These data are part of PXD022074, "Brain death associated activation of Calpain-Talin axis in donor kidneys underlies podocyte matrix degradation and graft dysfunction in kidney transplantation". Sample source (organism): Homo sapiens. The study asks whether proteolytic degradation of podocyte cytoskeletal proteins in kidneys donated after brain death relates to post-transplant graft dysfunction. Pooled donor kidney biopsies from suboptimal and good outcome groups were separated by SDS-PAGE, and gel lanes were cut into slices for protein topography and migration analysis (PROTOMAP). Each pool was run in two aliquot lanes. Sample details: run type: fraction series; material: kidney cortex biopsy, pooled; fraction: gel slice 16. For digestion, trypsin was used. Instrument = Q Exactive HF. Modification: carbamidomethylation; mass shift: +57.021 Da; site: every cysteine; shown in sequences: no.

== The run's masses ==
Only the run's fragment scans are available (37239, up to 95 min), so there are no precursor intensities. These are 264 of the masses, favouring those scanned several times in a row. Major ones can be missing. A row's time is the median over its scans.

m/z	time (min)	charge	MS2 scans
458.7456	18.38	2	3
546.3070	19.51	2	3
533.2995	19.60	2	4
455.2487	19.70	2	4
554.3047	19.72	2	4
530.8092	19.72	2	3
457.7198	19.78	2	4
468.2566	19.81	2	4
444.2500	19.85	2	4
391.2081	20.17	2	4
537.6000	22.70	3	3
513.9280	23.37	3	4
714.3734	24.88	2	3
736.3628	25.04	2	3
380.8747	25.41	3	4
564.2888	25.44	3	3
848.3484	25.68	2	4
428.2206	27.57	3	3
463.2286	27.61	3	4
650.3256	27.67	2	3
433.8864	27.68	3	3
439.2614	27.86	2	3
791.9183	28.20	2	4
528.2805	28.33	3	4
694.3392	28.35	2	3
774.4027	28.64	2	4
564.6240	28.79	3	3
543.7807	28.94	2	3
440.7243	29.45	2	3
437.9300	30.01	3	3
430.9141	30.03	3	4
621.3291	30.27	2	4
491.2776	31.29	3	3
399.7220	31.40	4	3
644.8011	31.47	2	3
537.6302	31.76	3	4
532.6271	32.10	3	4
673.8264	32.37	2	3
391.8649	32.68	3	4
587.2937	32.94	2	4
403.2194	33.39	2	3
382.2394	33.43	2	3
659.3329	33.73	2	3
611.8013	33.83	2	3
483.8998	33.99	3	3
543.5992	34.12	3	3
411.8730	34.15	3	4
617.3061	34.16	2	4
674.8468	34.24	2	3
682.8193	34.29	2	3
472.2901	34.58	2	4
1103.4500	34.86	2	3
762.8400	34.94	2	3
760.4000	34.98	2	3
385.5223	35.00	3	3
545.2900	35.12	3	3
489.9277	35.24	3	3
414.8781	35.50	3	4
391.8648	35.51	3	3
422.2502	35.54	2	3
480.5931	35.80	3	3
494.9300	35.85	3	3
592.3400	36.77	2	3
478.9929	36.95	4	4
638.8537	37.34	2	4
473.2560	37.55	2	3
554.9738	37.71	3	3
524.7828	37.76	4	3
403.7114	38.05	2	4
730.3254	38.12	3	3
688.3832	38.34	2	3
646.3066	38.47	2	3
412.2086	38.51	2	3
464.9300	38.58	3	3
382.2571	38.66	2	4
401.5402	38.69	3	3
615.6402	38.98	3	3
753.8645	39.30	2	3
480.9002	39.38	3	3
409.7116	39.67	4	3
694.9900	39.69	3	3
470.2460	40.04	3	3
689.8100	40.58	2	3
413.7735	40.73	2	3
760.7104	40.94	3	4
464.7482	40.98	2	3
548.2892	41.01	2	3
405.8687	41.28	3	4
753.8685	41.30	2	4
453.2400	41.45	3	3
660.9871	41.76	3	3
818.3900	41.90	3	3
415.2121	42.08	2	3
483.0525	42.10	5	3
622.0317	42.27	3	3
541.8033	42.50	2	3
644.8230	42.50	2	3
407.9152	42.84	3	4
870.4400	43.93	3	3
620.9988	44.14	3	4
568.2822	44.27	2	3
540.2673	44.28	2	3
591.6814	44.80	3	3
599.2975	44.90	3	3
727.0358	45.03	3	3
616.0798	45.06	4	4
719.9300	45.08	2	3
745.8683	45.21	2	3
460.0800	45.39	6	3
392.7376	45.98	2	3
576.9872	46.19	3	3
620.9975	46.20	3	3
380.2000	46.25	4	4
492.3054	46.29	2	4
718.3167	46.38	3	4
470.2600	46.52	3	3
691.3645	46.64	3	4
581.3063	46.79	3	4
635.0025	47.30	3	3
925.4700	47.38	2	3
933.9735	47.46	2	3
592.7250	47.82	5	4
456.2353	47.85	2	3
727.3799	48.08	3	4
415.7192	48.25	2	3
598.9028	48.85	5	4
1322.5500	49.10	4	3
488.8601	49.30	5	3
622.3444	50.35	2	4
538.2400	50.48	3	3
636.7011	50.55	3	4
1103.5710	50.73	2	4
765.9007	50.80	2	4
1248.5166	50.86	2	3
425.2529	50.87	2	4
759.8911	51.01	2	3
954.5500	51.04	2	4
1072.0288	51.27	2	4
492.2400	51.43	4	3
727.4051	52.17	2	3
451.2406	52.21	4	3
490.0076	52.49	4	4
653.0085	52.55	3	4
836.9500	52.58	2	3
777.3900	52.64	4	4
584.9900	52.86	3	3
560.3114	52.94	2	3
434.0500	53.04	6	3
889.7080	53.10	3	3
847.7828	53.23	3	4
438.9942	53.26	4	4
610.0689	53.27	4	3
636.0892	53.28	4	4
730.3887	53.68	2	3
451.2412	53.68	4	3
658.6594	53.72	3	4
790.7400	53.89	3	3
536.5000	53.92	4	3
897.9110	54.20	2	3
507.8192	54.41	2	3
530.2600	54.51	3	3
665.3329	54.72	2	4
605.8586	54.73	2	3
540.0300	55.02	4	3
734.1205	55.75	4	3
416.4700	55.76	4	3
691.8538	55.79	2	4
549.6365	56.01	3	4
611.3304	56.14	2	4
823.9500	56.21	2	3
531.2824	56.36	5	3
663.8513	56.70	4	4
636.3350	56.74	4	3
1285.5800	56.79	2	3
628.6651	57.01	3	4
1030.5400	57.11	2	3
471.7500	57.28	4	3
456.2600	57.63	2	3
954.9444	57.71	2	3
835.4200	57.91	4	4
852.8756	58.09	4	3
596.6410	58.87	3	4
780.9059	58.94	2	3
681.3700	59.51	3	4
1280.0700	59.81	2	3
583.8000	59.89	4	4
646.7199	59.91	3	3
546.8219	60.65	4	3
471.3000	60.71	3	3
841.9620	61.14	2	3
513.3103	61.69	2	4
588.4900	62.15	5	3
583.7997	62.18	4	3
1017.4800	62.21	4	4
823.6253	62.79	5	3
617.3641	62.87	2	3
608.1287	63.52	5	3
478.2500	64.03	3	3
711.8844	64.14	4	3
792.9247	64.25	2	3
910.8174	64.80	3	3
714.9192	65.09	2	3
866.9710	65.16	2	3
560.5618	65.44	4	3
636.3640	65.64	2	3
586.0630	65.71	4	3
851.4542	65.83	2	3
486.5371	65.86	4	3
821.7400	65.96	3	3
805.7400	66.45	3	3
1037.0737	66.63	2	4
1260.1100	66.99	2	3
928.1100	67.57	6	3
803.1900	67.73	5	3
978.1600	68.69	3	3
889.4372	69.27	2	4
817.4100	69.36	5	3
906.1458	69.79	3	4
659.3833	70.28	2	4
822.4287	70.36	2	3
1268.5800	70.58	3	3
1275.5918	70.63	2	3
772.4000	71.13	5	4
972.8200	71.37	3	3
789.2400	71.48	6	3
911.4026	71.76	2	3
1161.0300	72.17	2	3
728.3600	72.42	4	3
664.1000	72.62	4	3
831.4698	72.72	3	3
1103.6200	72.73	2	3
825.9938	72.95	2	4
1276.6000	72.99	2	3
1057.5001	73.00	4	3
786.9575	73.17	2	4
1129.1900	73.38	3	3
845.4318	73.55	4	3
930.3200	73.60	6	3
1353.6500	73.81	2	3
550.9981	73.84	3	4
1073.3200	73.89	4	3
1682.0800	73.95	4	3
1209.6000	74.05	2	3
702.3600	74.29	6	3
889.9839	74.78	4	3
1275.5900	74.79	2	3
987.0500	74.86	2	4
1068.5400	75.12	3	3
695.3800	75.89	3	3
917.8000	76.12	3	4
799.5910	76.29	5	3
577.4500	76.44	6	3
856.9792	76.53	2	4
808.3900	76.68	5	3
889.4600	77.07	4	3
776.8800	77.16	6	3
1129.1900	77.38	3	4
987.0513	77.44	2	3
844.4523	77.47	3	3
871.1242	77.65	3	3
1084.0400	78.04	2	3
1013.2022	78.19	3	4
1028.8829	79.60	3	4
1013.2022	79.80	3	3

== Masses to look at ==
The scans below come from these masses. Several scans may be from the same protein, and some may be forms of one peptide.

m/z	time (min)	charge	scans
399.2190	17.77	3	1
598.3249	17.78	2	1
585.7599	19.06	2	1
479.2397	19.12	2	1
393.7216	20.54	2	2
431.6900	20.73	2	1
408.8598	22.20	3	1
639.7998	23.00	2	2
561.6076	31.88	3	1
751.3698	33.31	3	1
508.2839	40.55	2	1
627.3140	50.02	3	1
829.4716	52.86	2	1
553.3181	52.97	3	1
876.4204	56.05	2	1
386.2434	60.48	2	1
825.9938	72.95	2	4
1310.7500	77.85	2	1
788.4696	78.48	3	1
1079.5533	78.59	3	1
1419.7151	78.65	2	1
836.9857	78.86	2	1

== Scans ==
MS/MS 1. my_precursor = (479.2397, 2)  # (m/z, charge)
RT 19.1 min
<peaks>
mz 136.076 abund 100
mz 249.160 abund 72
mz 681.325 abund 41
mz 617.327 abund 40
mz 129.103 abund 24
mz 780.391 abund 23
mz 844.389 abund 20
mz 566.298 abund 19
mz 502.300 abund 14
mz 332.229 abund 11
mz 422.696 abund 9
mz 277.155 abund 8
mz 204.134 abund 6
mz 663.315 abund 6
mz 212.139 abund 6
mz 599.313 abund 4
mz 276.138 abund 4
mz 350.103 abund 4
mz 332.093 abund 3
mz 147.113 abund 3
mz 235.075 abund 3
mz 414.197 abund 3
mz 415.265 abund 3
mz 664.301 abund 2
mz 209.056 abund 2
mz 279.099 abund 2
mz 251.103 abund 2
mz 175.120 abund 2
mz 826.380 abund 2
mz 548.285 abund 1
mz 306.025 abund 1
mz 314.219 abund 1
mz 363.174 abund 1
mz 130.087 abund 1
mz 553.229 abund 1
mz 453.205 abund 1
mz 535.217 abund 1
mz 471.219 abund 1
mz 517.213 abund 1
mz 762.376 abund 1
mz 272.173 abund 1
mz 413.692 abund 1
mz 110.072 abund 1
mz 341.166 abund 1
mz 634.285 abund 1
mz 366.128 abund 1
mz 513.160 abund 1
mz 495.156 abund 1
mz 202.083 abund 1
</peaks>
Annotated peaks:
y1: 147.113
y2: 204.134
y3: 332.229
y5: 566.298
y6: 681.325
y6^2: 341.166
y7: 844.389
y7^2: 422.696
b2: 277.155
y1-H2O: 129.103
y1-NH3: 130.087
y3-H2O: 314.219
y4-CH4SO: 415.265
y5-CH4SO: 502.300
y5-H2O: 548.285
y6-CH4SO: 617.327
y6-H2O: 663.315
y6-NH3: 664.301
y7-CH4SO: 780.391
y7-H2O: 826.380
y7-H2O^2: 413.692
a2: 249.160
SM[Oxidation] internal: 235.075
YD-CO internal: 251.103
M[Oxidation]K internal: 276.138
YD internal: 279.099
DSM[Oxidation]-H2O internal: 332.093
DSM[Oxidation] internal: 350.103
YDS internal: 366.128
immonium Y: 136.076
Plausible peptides:
- LYDSM[Oxidation]KGK [confident, 99%]

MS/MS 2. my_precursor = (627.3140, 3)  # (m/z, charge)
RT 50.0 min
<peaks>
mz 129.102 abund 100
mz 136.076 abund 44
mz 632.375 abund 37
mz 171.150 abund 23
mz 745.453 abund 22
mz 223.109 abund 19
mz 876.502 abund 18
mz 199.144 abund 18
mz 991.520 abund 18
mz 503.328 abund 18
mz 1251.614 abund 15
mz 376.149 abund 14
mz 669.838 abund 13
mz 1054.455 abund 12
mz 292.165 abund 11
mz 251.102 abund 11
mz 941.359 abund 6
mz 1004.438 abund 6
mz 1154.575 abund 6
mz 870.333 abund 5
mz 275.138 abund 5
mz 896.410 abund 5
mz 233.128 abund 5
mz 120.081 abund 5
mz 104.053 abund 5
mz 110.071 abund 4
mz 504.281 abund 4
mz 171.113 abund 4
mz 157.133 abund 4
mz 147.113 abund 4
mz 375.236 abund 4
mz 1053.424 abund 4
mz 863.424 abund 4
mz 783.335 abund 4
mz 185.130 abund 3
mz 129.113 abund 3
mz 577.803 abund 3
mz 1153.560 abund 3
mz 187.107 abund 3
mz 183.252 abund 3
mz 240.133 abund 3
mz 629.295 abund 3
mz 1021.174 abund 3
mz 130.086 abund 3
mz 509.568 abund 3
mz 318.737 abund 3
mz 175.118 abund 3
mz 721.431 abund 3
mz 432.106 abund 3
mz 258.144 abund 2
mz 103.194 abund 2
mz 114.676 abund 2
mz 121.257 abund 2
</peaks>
Annotated peaks:
y1: 147.113
y4: 503.328
y5: 632.375
y6: 745.453
y7: 876.502
y8: 991.520
y9: 1154.575
y9^2: 577.803
y11^2: 669.838
b2: 292.165
b5: 629.295
b8: 1004.438
y1-H2O: 129.102
y1-NH3: 130.086
b2-NH3: 275.138
SY-CO internal: 223.109
SY internal: 251.102
PYD internal: 376.149
immonium M: 104.053
immonium R: 129.113
immonium Y: 136.076
Plausible peptides:
- YKSYSPYDMLESIRK [confident, 99%]

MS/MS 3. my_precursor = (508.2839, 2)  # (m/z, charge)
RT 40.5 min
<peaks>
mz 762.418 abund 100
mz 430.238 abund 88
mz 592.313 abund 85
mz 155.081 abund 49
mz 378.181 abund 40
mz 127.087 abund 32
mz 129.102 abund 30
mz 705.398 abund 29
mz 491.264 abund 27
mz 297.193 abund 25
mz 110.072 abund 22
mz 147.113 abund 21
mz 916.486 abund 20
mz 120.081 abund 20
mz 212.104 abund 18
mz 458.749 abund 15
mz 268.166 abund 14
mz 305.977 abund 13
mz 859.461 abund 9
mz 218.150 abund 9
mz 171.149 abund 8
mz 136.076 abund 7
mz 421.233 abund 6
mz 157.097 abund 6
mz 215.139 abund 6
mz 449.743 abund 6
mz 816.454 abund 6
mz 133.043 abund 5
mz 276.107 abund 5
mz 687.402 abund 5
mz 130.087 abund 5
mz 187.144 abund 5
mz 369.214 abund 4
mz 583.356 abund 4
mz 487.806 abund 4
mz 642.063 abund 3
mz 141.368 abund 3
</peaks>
Annotated peaks:
y1: 147.113
y2: 218.150
y3: 378.181
y4: 491.264
y5: 592.313
y6: 705.398
y7: 762.418
y8: 859.461
y8^2: 430.238
y9: 916.486
y9^2: 458.749
b2: 157.097
y1-NH3: 130.087
y8-H2O^2: 421.233
y9-H2O^2: 449.743
a2: 129.102
GP-CO internal: 127.087
GP internal: 155.081
LT-CO internal: 187.144
GPG internal: 212.104
LT internal: 215.139
PGL internal: 268.166
PGLT internal: 369.214
immonium C(cam): 133.043
Plausible peptides:
- VGPGLTLCAK [confident, 99%]

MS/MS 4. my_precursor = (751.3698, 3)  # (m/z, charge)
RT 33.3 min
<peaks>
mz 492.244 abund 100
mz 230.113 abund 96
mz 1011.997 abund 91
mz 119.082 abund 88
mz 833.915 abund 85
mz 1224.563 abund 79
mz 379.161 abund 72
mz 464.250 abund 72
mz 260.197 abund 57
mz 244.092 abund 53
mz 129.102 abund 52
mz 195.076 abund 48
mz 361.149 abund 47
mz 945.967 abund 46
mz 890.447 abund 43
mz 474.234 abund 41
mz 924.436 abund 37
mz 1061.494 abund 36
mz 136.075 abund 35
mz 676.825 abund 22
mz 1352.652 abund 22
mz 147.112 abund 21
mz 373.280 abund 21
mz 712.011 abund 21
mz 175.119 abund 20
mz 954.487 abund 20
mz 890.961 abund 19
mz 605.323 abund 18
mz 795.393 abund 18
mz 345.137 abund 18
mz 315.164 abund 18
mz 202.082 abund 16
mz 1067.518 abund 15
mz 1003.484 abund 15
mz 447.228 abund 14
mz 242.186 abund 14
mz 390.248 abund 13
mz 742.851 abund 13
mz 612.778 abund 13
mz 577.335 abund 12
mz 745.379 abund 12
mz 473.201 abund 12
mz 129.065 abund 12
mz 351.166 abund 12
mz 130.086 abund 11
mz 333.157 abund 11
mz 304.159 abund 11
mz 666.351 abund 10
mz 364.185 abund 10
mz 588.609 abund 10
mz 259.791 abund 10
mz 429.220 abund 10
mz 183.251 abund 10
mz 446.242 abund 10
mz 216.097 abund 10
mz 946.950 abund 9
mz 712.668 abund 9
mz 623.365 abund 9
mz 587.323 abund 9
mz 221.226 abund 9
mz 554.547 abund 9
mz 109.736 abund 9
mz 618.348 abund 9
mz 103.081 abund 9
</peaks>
Annotated peaks:
y1: 175.119
y3: 390.248
y5: 666.351
y6: 795.393
y7: 924.436
y8: 1061.494
y9: 1224.563
y9^2: 612.778
y10: 1352.652
y10^2: 676.825
y13^2: 833.915
y14^2: 890.447
y15^2: 954.487
y16^2: 1011.997
b2: 230.113
b3: 345.137
b4: 473.201
y15-NH3^2: 945.967
y16-NH3^2: 1003.484
y17-NH3^2: 1067.518
precursor-H2O^3: 745.379
SN internal: 202.082
QD-CO internal: 216.097
IK internal: 242.186
QD internal: 244.092
ISN internal: 315.164
KYH internal: 429.220
FEKS internal: 492.244
immonium Y: 136.075
Plausible peptides:
- TQDQISNIKYHEEFEKSR [confident, 99%]

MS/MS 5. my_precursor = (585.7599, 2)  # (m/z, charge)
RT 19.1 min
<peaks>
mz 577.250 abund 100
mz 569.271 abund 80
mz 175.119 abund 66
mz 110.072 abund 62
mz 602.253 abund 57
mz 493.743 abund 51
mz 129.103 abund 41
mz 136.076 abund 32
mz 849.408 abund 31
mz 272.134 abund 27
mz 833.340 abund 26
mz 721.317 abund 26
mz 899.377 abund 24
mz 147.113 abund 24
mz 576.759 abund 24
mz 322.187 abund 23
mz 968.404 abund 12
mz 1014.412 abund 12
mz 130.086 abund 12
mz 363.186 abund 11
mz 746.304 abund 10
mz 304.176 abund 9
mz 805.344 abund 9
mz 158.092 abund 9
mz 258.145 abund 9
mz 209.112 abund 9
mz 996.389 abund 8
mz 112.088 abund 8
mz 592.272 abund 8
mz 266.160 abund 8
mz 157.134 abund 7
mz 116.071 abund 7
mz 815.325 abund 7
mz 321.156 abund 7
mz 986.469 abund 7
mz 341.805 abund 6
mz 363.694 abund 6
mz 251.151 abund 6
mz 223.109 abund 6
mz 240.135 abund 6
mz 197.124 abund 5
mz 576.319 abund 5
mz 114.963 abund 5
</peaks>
Annotated peaks:
y1: 175.119
y5: 569.271
y8: 899.377
y9: 1014.412
b2: 272.134
b5: 602.253
b7: 746.304
b8: 833.340
b9: 996.389
y1-NH3: 158.092
y2-NH3: 321.156
b8-H2O: 815.325
a8: 805.344
a9: 968.404
precursor-H2O^2: 576.759
precursor-NH3^2: 577.250
immonium R-NH3: 112.088
immonium Y: 136.076
Plausible peptides:
- RDSQDGSSYR [confident, 99%]

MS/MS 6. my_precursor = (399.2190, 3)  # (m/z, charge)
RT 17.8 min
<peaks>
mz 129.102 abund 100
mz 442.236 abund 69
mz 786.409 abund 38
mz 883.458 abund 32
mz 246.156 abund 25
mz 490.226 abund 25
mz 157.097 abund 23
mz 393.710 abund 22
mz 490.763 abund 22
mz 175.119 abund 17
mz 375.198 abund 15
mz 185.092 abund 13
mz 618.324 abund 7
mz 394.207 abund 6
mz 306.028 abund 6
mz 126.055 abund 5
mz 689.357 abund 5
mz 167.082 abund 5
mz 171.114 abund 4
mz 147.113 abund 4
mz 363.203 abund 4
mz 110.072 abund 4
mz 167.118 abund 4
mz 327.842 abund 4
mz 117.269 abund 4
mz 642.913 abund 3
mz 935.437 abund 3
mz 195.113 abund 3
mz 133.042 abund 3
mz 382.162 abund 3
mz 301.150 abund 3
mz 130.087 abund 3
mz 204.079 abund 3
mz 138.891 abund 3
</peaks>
Annotated peaks:
y1: 175.119
y2: 246.156
y3: 375.198
y4: 490.226
y5: 618.324
y6: 689.357
y7: 786.409
y7^2: 393.710
y8: 883.458
y8^2: 442.236
y9^2: 490.763
b3^2: 157.097
y5-NH3^2: 301.150
SP-H2O internal: 167.082
PP-CO internal: 167.118
SP internal: 185.092
PP internal: 195.113
PPPA internal: 363.203
Plausible peptides:
- KSPPPAKDEAR [confident, 99%]

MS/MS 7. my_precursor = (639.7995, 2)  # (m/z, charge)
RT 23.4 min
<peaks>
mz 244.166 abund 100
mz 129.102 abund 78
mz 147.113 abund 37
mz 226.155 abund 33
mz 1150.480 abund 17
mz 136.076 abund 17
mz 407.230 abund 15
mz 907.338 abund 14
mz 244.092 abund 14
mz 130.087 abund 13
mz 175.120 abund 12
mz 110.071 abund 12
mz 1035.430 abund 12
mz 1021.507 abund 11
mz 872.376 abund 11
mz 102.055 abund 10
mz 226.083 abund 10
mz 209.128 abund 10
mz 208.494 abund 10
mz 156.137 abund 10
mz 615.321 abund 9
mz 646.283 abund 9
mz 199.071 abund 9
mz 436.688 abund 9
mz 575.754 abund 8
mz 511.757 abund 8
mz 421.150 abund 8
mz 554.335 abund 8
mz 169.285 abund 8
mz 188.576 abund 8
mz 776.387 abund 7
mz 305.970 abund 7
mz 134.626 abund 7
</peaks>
Annotated peaks:
y1: 147.113
y2: 244.166
y3: 407.230
y5: 615.321
y9: 1150.480
y9^2: 575.754
b2: 226.155
b7: 872.376
b7^2: 436.688
b8: 1035.430
y1-H2O: 129.102
y1-NH3: 130.087
b2-NH3: 209.128
immonium H: 110.071
immonium Y: 136.076
Plausible peptides:
- KPYCN[Deamidated]AHYPK [fairly confident, 95%]

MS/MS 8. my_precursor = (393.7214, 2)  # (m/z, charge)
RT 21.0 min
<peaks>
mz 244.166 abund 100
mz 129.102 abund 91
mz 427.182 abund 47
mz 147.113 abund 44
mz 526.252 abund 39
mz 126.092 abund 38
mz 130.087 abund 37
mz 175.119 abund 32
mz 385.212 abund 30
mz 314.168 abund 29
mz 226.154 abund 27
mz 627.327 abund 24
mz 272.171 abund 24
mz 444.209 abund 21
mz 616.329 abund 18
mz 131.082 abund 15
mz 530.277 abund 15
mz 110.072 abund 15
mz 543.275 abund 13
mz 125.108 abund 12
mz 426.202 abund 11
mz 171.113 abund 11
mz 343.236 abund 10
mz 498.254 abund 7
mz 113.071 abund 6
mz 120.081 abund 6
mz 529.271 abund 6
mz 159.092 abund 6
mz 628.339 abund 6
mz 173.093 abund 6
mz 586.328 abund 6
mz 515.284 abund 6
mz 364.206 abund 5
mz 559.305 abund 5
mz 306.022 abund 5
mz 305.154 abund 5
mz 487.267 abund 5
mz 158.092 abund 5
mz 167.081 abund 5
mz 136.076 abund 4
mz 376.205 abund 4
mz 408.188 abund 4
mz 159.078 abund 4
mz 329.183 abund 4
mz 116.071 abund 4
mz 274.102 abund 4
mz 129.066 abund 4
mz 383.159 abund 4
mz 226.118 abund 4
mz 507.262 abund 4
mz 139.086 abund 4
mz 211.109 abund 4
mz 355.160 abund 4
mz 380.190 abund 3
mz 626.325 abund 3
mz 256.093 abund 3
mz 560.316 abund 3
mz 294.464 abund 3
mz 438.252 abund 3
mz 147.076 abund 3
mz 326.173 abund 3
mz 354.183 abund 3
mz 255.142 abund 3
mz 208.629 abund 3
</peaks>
Annotated peaks:
y1: 147.113
y2: 244.166
y3: 343.236
y5: 559.305
y6: 616.329
b1: 171.113
b3: 329.183
b4: 444.209
b5: 543.275
y1-H2O: 129.102
y1-NH3: 130.087
y2-H2O: 226.154
b2-NH3: 211.109
b4-H2O: 426.202
b4-NH3: 427.182
b5-NH3: 526.252
a5: 515.284
precursor-NH3^2: 385.212
GT-CO internal: 131.082
GT internal: 159.078
GTD-H2O internal: 256.093
GTD internal: 274.102
Plausible peptides:
- [Acetyl]-KGTDVPK [fairly confident, 90%]

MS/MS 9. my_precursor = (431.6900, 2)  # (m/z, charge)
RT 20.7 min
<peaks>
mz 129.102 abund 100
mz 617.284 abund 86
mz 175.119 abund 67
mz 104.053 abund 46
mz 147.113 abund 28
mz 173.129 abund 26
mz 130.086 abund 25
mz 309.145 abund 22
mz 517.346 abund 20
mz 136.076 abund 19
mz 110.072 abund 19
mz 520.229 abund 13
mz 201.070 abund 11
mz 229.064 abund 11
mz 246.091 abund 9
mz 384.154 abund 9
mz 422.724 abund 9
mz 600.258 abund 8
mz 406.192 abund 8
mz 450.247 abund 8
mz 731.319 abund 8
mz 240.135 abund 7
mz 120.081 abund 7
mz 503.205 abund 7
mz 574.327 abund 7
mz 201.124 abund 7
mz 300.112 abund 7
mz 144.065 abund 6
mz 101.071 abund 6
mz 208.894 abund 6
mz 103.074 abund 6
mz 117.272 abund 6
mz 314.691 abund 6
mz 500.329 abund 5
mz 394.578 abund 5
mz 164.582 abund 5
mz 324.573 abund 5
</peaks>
Annotated peaks:
y1: 175.119
y3: 406.192
y4: 520.229
y5: 617.284
y5^2: 309.145
y6: 731.319
b2: 246.091
y4-NH3: 503.205
y5-NH3: 600.258
b2-NH3: 229.064
immonium M: 104.053
Plausible peptides:
- MNPNCAR [fairly confident, 90%]

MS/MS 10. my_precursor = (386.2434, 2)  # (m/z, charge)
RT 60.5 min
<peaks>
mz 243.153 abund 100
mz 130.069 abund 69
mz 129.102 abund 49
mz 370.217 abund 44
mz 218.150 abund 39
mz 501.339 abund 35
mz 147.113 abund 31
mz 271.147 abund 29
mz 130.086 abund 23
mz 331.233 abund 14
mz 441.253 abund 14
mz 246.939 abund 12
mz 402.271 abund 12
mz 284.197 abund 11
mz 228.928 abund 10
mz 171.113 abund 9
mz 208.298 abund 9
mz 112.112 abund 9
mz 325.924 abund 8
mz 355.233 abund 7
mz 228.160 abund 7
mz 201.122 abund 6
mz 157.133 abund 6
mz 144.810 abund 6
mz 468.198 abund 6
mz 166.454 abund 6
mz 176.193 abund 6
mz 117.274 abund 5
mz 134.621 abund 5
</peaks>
Annotated peaks:
y1: 147.113
y2: 218.150
y3: 331.233
y4: 402.271
y5: 501.339
b2: 271.147
b3: 370.217
b4: 441.253
y1-H2O: 129.102
y1-NH3: 130.086
y2-NH3: 201.122
a1: 112.112
a2: 243.153
VA internal: 171.113
VAL internal: 284.197
VALA internal: 355.233
Plausible peptides:
- [Delta:H(2)C(2)]-LMVALAK [fairly confident, 90%]

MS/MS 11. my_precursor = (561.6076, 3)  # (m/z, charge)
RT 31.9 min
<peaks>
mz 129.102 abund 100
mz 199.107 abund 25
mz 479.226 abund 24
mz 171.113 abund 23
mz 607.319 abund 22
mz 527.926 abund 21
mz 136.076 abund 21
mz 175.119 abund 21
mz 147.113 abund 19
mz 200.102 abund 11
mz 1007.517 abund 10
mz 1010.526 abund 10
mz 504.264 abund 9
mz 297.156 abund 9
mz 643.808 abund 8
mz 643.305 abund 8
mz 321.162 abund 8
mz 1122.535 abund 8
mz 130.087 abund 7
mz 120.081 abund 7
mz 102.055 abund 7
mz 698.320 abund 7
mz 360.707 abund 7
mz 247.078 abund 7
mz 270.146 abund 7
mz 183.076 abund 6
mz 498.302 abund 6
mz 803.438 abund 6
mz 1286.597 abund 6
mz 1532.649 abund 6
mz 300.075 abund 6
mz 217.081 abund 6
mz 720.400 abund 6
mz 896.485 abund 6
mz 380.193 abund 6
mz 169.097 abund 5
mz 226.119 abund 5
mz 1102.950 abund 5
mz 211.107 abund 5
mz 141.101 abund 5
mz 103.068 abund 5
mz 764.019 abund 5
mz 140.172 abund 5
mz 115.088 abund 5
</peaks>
Annotated peaks: none made
Plausible peptides: no peptide assigned

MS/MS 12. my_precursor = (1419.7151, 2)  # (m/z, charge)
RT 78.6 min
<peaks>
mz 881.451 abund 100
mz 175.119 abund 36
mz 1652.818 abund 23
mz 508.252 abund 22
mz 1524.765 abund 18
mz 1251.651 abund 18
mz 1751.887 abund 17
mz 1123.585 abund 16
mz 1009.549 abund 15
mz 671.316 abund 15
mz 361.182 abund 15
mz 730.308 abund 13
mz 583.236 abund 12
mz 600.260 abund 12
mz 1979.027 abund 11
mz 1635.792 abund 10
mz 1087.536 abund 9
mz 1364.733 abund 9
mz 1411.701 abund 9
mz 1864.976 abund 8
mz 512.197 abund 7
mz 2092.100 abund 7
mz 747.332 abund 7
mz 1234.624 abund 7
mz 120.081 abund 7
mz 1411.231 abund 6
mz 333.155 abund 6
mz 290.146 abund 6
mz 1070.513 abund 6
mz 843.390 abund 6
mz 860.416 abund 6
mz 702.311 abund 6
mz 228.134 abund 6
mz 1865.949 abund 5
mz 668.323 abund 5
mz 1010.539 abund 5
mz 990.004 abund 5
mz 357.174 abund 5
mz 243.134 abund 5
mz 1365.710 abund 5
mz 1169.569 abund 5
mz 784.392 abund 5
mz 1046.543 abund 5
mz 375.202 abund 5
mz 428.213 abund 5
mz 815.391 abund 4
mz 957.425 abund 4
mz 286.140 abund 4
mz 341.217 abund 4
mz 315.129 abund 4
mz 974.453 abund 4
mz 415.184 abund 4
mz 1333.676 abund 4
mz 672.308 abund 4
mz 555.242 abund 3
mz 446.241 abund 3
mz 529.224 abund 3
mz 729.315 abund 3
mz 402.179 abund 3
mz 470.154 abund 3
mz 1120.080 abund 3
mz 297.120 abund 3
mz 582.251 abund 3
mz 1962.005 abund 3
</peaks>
Annotated peaks:
y1: 175.119
y2: 290.146
y3: 361.182
y4: 508.252
y5: 671.316
y6: 784.392
y7: 881.451
y8: 1009.549
y9: 1123.585
y10: 1251.651
y11: 1364.733
y12: 1524.765
y13: 1652.818
y14: 1751.887
y15: 1864.976
y16: 1979.027
y16^2: 990.004
y17: 2092.100
y17^2: 1046.543
y18^2: 1120.080
y22^2: 1333.676
b3: 286.140
b4: 415.184
b5: 529.224
b6: 600.260
b7: 747.332
b8: 860.416
b9: 974.453
b10: 1087.536
y10-NH3: 1234.624
y13-NH3: 1635.792
y16-NH3: 1962.005
b5-NH3: 512.197
b6-H2O: 582.251
b6-NH3: 583.236
b7-H2O: 729.315
b7-NH3: 730.308
b8-NH3: 843.390
b9-NH3: 957.425
b10-NH3: 1070.513
b11-NH3: 1169.569
LN internal: 228.134
LE internal: 243.134
ENA-H2O internal: 297.120
ENA internal: 315.129
NAF internal: 333.155
LNL internal: 341.217
LEN internal: 357.174
FLN internal: 375.202
QCI internal: 402.179
LENA internal: 428.213
NAFL internal: 446.241
immonium F: 120.081
Plausible peptides:
- GDLENAFLNLVQCIQNKPLYFADR [confident, 99%]

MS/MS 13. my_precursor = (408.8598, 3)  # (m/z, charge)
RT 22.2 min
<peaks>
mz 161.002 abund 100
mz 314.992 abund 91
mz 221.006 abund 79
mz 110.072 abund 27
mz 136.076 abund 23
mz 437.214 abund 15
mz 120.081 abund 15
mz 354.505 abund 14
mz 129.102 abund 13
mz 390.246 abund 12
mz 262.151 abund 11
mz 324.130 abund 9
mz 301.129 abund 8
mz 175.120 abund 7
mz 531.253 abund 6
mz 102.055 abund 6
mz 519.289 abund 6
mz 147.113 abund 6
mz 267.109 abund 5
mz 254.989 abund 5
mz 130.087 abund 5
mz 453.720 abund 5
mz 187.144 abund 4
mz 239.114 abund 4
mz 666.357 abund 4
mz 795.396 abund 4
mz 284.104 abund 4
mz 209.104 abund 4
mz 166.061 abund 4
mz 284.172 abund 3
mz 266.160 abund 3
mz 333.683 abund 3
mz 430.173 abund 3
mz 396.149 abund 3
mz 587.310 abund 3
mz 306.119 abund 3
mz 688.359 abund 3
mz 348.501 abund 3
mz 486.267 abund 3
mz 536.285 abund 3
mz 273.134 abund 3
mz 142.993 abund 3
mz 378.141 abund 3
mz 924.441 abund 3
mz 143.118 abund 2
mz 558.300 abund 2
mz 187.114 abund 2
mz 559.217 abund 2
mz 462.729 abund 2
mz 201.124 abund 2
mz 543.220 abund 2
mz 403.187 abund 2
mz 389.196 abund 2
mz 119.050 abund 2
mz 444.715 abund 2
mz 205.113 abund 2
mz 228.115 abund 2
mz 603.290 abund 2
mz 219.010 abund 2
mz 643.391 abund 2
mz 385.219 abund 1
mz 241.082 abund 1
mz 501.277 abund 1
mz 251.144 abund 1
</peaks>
Relative to scan 4, this peptide measures about 1027.53 Da lighter. Recurring here: that scan's y1, y3, y5, y6 and y7.
Annotated peaks:
y1: 175.120
y2: 262.151
y3: 390.246
y4: 519.289
y5: 666.357
y5^2: 333.683
y6: 795.396
y7: 924.441
y7^2: 462.729
y8^2: 531.253
y8^3: 354.505
b2: 301.129
b3: 430.173
b4: 559.217
y3-NH3^2: 187.114
y4-H2O: 501.277
y4-H2O^2: 251.144
y6-H2O^2: 389.196
y7-H2O^2: 453.720
a2: 273.134
precursor-NH3^3: 403.187
HEE-H2O internal: 378.141
HEE internal: 396.149
HEEF internal: 543.220
immonium E: 102.055
immonium H: 110.072
immonium F: 120.081
immonium Y: 136.076
Plausible peptides:
- YHEEFEKSR [confident, 99%]
Probably mixed in: HADIVTTTTHK/3 at m/z 408.55, with y1 147.113, b2 209.104, y2 284.172, b3 324.130, y3 385.219, b4 437.214, y4 486.267, b5 536.285, y6 688.359

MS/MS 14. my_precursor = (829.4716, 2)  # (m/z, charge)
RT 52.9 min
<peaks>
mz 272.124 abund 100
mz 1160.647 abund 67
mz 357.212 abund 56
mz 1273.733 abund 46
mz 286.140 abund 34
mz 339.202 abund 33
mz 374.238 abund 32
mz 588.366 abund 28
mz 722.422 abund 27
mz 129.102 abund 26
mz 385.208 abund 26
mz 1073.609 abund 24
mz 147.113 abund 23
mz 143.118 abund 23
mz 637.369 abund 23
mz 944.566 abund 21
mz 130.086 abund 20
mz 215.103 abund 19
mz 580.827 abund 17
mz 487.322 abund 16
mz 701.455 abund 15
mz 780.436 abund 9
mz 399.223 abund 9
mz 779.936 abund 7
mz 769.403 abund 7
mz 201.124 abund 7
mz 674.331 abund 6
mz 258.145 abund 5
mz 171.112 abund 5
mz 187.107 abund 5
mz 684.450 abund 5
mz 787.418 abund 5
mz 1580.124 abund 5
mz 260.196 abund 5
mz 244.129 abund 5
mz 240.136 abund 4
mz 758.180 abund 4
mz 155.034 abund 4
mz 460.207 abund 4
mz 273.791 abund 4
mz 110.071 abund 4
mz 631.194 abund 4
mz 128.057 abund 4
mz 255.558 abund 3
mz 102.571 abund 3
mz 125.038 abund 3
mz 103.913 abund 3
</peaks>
Annotated peaks:
y1: 147.113
y2: 260.196
y4: 374.238
y5: 487.322
y6: 588.366
y7: 701.455
y9: 944.566
y10: 1073.609
y11: 1160.647
y11^2: 580.827
y12: 1273.733
y12^2: 637.369
y14^2: 722.422
y15^2: 779.936
b2: 215.103
b3: 272.124
b4: 385.208
y1-H2O: 129.102
y1-NH3: 130.086
y4-NH3: 357.212
a2: 187.107
a3: 244.129
GI-CO internal: 143.118
GI internal: 171.112
LS internal: 201.124
DGI internal: 286.140
DGIL internal: 399.223
y15^2 M+1: 780.436
Plausible peptides:
- VDGILSEDKLTIGGIK [confident, 99%]

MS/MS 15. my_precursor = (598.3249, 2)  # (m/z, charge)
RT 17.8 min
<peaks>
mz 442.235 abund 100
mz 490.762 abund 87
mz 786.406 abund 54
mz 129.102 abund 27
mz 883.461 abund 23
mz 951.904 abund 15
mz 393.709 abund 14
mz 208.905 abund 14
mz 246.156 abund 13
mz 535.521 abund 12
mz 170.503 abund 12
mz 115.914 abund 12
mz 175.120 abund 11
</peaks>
The same neutral mass as scan 6, at another charge and at about the same time. Shared peaks include scan 6's y1, y2, y7, y7^2, y8, y8^2 and y9^2.
Annotated peaks:
y1: 175.120
y2: 246.156
y7: 786.406
y7^2: 393.709
y8: 883.461
y8^2: 442.235
y9^2: 490.762
Plausible peptides:
- KSPPPAKDEAR [confident, 99%]

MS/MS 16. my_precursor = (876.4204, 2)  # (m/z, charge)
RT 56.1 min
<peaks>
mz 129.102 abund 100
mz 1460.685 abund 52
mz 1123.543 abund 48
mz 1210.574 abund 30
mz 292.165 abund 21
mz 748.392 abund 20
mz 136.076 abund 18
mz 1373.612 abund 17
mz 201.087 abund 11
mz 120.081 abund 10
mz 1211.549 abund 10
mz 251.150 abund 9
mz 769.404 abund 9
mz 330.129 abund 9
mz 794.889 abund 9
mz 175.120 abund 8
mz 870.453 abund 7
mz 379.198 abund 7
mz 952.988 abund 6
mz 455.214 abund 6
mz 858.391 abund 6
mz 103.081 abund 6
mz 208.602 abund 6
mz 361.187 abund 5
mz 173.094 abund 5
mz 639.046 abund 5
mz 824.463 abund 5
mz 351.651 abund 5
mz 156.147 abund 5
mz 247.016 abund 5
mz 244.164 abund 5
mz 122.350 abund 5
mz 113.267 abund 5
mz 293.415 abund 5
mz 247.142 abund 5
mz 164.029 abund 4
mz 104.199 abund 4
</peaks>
Annotated peaks:
y1: 175.120
y6: 748.392
y9: 1123.543
y10: 1210.574
y12: 1460.685
y13^2: 794.889
b2: 292.165
b3: 379.198
b3-H2O: 361.187
immonium Y: 136.076
Plausible peptides:
- YKSYSPYDMLESIR [confident, 99%]

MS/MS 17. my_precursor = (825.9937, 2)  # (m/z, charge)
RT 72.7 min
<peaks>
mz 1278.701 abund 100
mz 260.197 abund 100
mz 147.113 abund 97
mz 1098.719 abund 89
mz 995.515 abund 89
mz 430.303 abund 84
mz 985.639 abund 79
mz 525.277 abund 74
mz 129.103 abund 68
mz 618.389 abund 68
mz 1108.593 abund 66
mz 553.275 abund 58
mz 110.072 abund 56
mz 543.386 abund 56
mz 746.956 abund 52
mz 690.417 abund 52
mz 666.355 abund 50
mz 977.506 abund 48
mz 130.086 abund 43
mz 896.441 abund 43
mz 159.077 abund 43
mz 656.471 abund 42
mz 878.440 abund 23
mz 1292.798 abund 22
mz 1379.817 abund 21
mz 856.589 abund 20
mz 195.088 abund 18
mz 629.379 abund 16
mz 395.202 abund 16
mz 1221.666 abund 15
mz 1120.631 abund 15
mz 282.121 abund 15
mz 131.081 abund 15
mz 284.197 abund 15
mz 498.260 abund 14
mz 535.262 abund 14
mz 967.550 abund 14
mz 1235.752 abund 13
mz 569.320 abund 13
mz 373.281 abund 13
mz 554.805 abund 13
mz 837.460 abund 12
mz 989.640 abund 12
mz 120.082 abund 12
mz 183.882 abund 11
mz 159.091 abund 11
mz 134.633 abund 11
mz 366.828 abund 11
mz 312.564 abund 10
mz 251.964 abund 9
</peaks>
Annotated peaks:
y1: 147.113
y2: 260.197
y3: 373.281
y4: 430.303
y5: 543.386
y6: 656.471
y8: 856.589
y9: 985.639
y10: 1098.719
y11: 1235.752
y11^2: 618.389
y12: 1292.798
y13: 1379.817
y13^2: 690.417
y14^2: 746.956
b2: 159.077
b6: 553.275
b7: 666.355
b9: 896.441
b10: 995.515
b10^2: 498.260
b11: 1108.593
b11^2: 554.805
b12: 1221.666
b13: 1278.701
y1-H2O: 129.103
y1-NH3: 130.086
b6-H2O: 535.262
b9-H2O: 878.440
b10-H2O: 977.506
a2: 131.081
a6: 525.277
GH internal: 195.088
SGH internal: 282.121
ILG internal: 284.197
LSGH internal: 395.202
immonium H: 110.072
Plausible peptides:
- SALSGHLETVILGLLK [confident, 99%]

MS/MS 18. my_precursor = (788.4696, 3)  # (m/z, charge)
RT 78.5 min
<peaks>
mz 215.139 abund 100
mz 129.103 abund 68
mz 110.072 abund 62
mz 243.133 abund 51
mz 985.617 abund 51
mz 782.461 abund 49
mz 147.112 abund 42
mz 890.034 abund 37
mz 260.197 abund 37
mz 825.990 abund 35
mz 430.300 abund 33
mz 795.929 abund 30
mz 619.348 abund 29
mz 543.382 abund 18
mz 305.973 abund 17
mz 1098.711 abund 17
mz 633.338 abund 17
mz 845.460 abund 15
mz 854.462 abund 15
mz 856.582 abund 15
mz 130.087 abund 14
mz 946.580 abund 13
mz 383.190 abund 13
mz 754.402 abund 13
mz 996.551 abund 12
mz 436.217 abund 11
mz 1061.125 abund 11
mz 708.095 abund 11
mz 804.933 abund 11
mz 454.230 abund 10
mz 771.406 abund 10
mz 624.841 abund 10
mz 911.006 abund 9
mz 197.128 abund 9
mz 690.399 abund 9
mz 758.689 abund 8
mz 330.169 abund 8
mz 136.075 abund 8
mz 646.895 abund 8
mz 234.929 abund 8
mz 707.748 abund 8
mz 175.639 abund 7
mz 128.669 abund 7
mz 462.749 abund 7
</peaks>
Against scan 17, this peptide measures about 712.41 Da heavier. Shared peaks include scan 17's y1, y2, y4, y5, y8, y9 and y10. Shifted by that mass, divided by the ion's charge: scan 17's b10^2 to 854.462 (b17^2 here), b11^2 to 911.006 (b18^2 here).
Annotated peaks:
y1: 147.112
y2: 260.197
y4: 430.300
y5: 543.382
y8: 856.582
y9: 985.617
y10: 1098.711
y12^2: 646.895
y16^2: 825.990
y17^2: 890.034
y18^2: 946.580
y21^2: 1061.125
b2: 243.133
b13^2: 633.338
b15^2: 754.402
b16^2: 804.933
b17^2: 854.462
b18^2: 911.006
y1-H2O: 129.103
y1-NH3: 130.087
b4-H2O: 383.190
b5-H2O: 454.230
b13-NH3^2: 624.841
b16-H2O^2: 795.929
b17-H2O^2: 845.460
a2: 215.139
precursor-H2O^3: 782.461
immonium H: 110.072
Plausible peptides:
- ELASALKSALSGHLETVILGLLK [confident, 99%]

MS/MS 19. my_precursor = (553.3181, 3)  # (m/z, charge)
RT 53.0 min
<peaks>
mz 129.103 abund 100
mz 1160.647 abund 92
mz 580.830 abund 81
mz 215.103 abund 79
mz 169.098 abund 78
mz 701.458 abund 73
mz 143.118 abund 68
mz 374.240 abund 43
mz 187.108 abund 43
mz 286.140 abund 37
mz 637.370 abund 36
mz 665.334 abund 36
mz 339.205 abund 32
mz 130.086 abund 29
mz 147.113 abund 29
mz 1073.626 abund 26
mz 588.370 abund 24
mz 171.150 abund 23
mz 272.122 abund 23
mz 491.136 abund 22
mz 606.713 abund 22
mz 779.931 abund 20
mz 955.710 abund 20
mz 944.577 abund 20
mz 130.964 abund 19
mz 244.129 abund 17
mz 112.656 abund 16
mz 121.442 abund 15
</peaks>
Same neutral mass as scan 14, in a different charge state and at about the same time. The peaks in common include that scan's y6, y7, y9, y10, y11, y11^2, y12^2 and y15^2.
Annotated peaks:
y1: 147.113
y4: 374.240
y6: 588.370
y7: 701.458
y9: 944.577
y10: 1073.626
y11: 1160.647
y11^2: 580.830
y12^2: 637.370
y15^2: 779.931
b2: 215.103
b3: 272.122
y1-H2O: 129.103
y1-NH3: 130.086
a2: 187.108
a3: 244.129
DGI internal: 286.140
Plausible peptides:
- VDGILSEDKLTIGGIK [confident, 99%]

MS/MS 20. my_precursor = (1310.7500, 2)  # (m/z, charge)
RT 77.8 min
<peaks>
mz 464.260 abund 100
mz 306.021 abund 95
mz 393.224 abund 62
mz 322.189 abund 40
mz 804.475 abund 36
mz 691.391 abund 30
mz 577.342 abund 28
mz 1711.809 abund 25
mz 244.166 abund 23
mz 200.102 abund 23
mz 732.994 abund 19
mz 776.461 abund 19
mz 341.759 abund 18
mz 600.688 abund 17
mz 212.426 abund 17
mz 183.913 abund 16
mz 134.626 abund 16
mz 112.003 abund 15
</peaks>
Annotated peaks:
y2: 244.166
b3: 322.189
b4: 393.224
b5: 464.260
b6: 577.342
b8: 691.391
b9: 804.475
Plausible peptides:
- ALHAAIGGIPLLAGEYIILCSEIPK as its M+1 isotope [fairly confident, 90%]

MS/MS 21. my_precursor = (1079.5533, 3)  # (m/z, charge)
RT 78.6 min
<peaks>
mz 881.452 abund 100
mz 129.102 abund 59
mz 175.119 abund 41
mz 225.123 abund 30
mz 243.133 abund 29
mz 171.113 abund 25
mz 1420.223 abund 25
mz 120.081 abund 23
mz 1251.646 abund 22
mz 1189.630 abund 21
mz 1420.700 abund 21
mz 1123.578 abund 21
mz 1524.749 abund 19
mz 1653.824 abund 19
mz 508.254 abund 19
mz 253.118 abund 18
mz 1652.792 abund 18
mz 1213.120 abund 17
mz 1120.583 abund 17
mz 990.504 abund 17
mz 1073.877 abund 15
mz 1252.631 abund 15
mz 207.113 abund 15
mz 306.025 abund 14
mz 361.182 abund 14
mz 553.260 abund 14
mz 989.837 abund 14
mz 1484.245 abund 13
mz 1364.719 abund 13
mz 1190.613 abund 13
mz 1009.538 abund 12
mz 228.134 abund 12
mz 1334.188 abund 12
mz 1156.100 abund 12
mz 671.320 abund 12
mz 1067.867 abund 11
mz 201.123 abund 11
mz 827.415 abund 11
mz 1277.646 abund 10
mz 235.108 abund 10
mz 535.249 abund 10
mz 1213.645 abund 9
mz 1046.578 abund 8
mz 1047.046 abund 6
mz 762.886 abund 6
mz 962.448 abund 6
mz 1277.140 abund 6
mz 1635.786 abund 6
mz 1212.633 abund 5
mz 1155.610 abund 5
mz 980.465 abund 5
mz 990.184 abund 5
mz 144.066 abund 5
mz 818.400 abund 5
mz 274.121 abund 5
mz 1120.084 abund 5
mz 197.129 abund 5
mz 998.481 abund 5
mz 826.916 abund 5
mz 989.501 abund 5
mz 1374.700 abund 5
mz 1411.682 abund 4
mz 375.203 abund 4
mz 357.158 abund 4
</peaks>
Compared with scan 12, the neutral mass is about 398.22 Da heavier. Recurring here: that scan's y7, y8, y9, y10, y11, y12, y13 and y18^2. Shifted by that mass: that scan's b6 to 998.481 (b9 here).
Annotated peaks:
y1: 175.119
y3: 361.182
y4: 508.254
y5: 671.320
y7: 881.452
y8: 1009.538
y9: 1123.578
y10: 1251.646
y11: 1364.719
y12: 1524.749
y12^2: 762.886
y13: 1652.792
y13^2: 826.916
y18^2: 1120.084
y19^2: 1155.610
y20^2: 1212.633
y21^2: 1277.140
b9: 998.481
y13-NH3: 1635.786
y13-NH3^2: 818.400
b2-H2O: 253.118
b5-H2O: 553.260
b9-H2O: 980.465
a1: 144.066
a2: 243.133
precursor-NH3^3: 1073.877
LN internal: 228.134
CI internal: 274.121
FLN internal: 375.203
immonium F: 120.081
y21^2 M+1: 1277.646
Plausible peptides:
- [Acetyl]-EVKGDLENAFLNLVQCIQNKPLYFADR [leaning, 75%]
- EVK[Acetyl]GDLENAFLNLVQCIQNKPLYFADR [doubtful, 5%]
The site of the modification is ambiguous.

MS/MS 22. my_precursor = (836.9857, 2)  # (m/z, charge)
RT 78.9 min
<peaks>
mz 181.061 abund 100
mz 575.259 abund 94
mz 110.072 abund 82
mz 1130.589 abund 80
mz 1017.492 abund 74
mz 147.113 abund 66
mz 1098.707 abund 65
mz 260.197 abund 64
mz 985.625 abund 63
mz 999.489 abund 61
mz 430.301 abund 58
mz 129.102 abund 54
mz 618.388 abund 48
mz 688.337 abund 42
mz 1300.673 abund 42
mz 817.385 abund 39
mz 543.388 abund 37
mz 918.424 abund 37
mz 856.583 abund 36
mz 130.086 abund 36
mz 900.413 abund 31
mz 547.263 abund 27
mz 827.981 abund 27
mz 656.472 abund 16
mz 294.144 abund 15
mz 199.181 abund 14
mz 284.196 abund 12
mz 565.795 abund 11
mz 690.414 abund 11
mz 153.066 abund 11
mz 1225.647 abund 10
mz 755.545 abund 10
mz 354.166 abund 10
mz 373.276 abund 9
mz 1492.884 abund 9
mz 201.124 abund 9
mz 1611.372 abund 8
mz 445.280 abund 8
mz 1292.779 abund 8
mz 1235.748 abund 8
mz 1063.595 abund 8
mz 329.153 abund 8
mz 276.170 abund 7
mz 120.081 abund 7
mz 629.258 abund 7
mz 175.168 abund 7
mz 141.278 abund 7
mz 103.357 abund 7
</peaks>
Annotated peaks: none made
Plausible peptides: no reliable match

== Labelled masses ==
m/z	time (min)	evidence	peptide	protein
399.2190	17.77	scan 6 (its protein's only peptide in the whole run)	KSPPPAKDEAR	SIRT2 (rests on one peptide)
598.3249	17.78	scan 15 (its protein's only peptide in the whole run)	KSPPPAKDEAR	SIRT2 (rests on one peptide)
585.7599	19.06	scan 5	RDSQDGSSYR	LASP1
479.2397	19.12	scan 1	LYDSM[Oxidation]KGK	ANXA2 (or a close relative)
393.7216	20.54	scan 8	[Acetyl]-KGTDVPK	ANXA2 (or a close relative)
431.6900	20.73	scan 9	MNPNCAR	LASP1
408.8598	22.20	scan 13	YHEEFEKSR	LASP1
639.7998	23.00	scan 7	KPYCN[Deamidated]AHYPK	LASP1 (or a close relative)
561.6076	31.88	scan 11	unknown	-
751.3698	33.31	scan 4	TQDQISNIKYHEEFEKSR	LASP1
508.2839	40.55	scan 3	VGPGLTLCAK	NAPSA
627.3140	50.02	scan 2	YKSYSPYDMLESIRK	ANXA2 (or a close relative)
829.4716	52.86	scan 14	VDGILSEDKLTIGGIK	NAPSA
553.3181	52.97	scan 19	VDGILSEDKLTIGGIK	NAPSA
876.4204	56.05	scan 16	YKSYSPYDMLESIR	ANXA2 (or a close relative)
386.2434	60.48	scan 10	[Delta:H(2)C(2)]-LMVALAK	ANXA2 (or a close relative)
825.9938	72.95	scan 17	SALSGHLETVILGLLK	ANXA2 (or a close relative)
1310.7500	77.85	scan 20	ALHAAIGGIPLLAGEYIILCSEIPK as its M+1 isotope	NAPSA
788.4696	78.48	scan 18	ELASALKSALSGHLETVILGLLK	ANXA2 (or a close relative)
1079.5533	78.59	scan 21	[Acetyl]-EVKGDLENAFLNLVQCIQNKPLYFADR (uncertain)	ANXA2, if the peptide is right
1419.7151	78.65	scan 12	GDLENAFLNLVQCIQNKPLYFADR	ANXA2
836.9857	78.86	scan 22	unknown	-

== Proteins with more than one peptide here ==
- Scans 1, 2, 8, 10, 12, 16, 17 and 18: 8 peptides of Annexin A2 (ANXA2, P07355). These scans cover residues 82-104, 170-176, 206-212, 232-246 and 250-281 of its 339 residues. 7 of the peptides could also come from a close relative. Scan 21 may belong here too.
- Scans 3, 14, 19 and 20: 3 peptides of Napsin-A (NAPSA, O96009). These scans cover residues 146-161, 267-276 and 298-322 of its 420 residues.
- Scans 4, 5, 7, 9 and 13: 5 peptides of LIM and SH3 domain protein 1 (LASP1, Q14847). These scans cover residues 1-7, 50-59, 113-130 and 144-153 of its 261 residues. 1 of the peptides could also come from a close relative.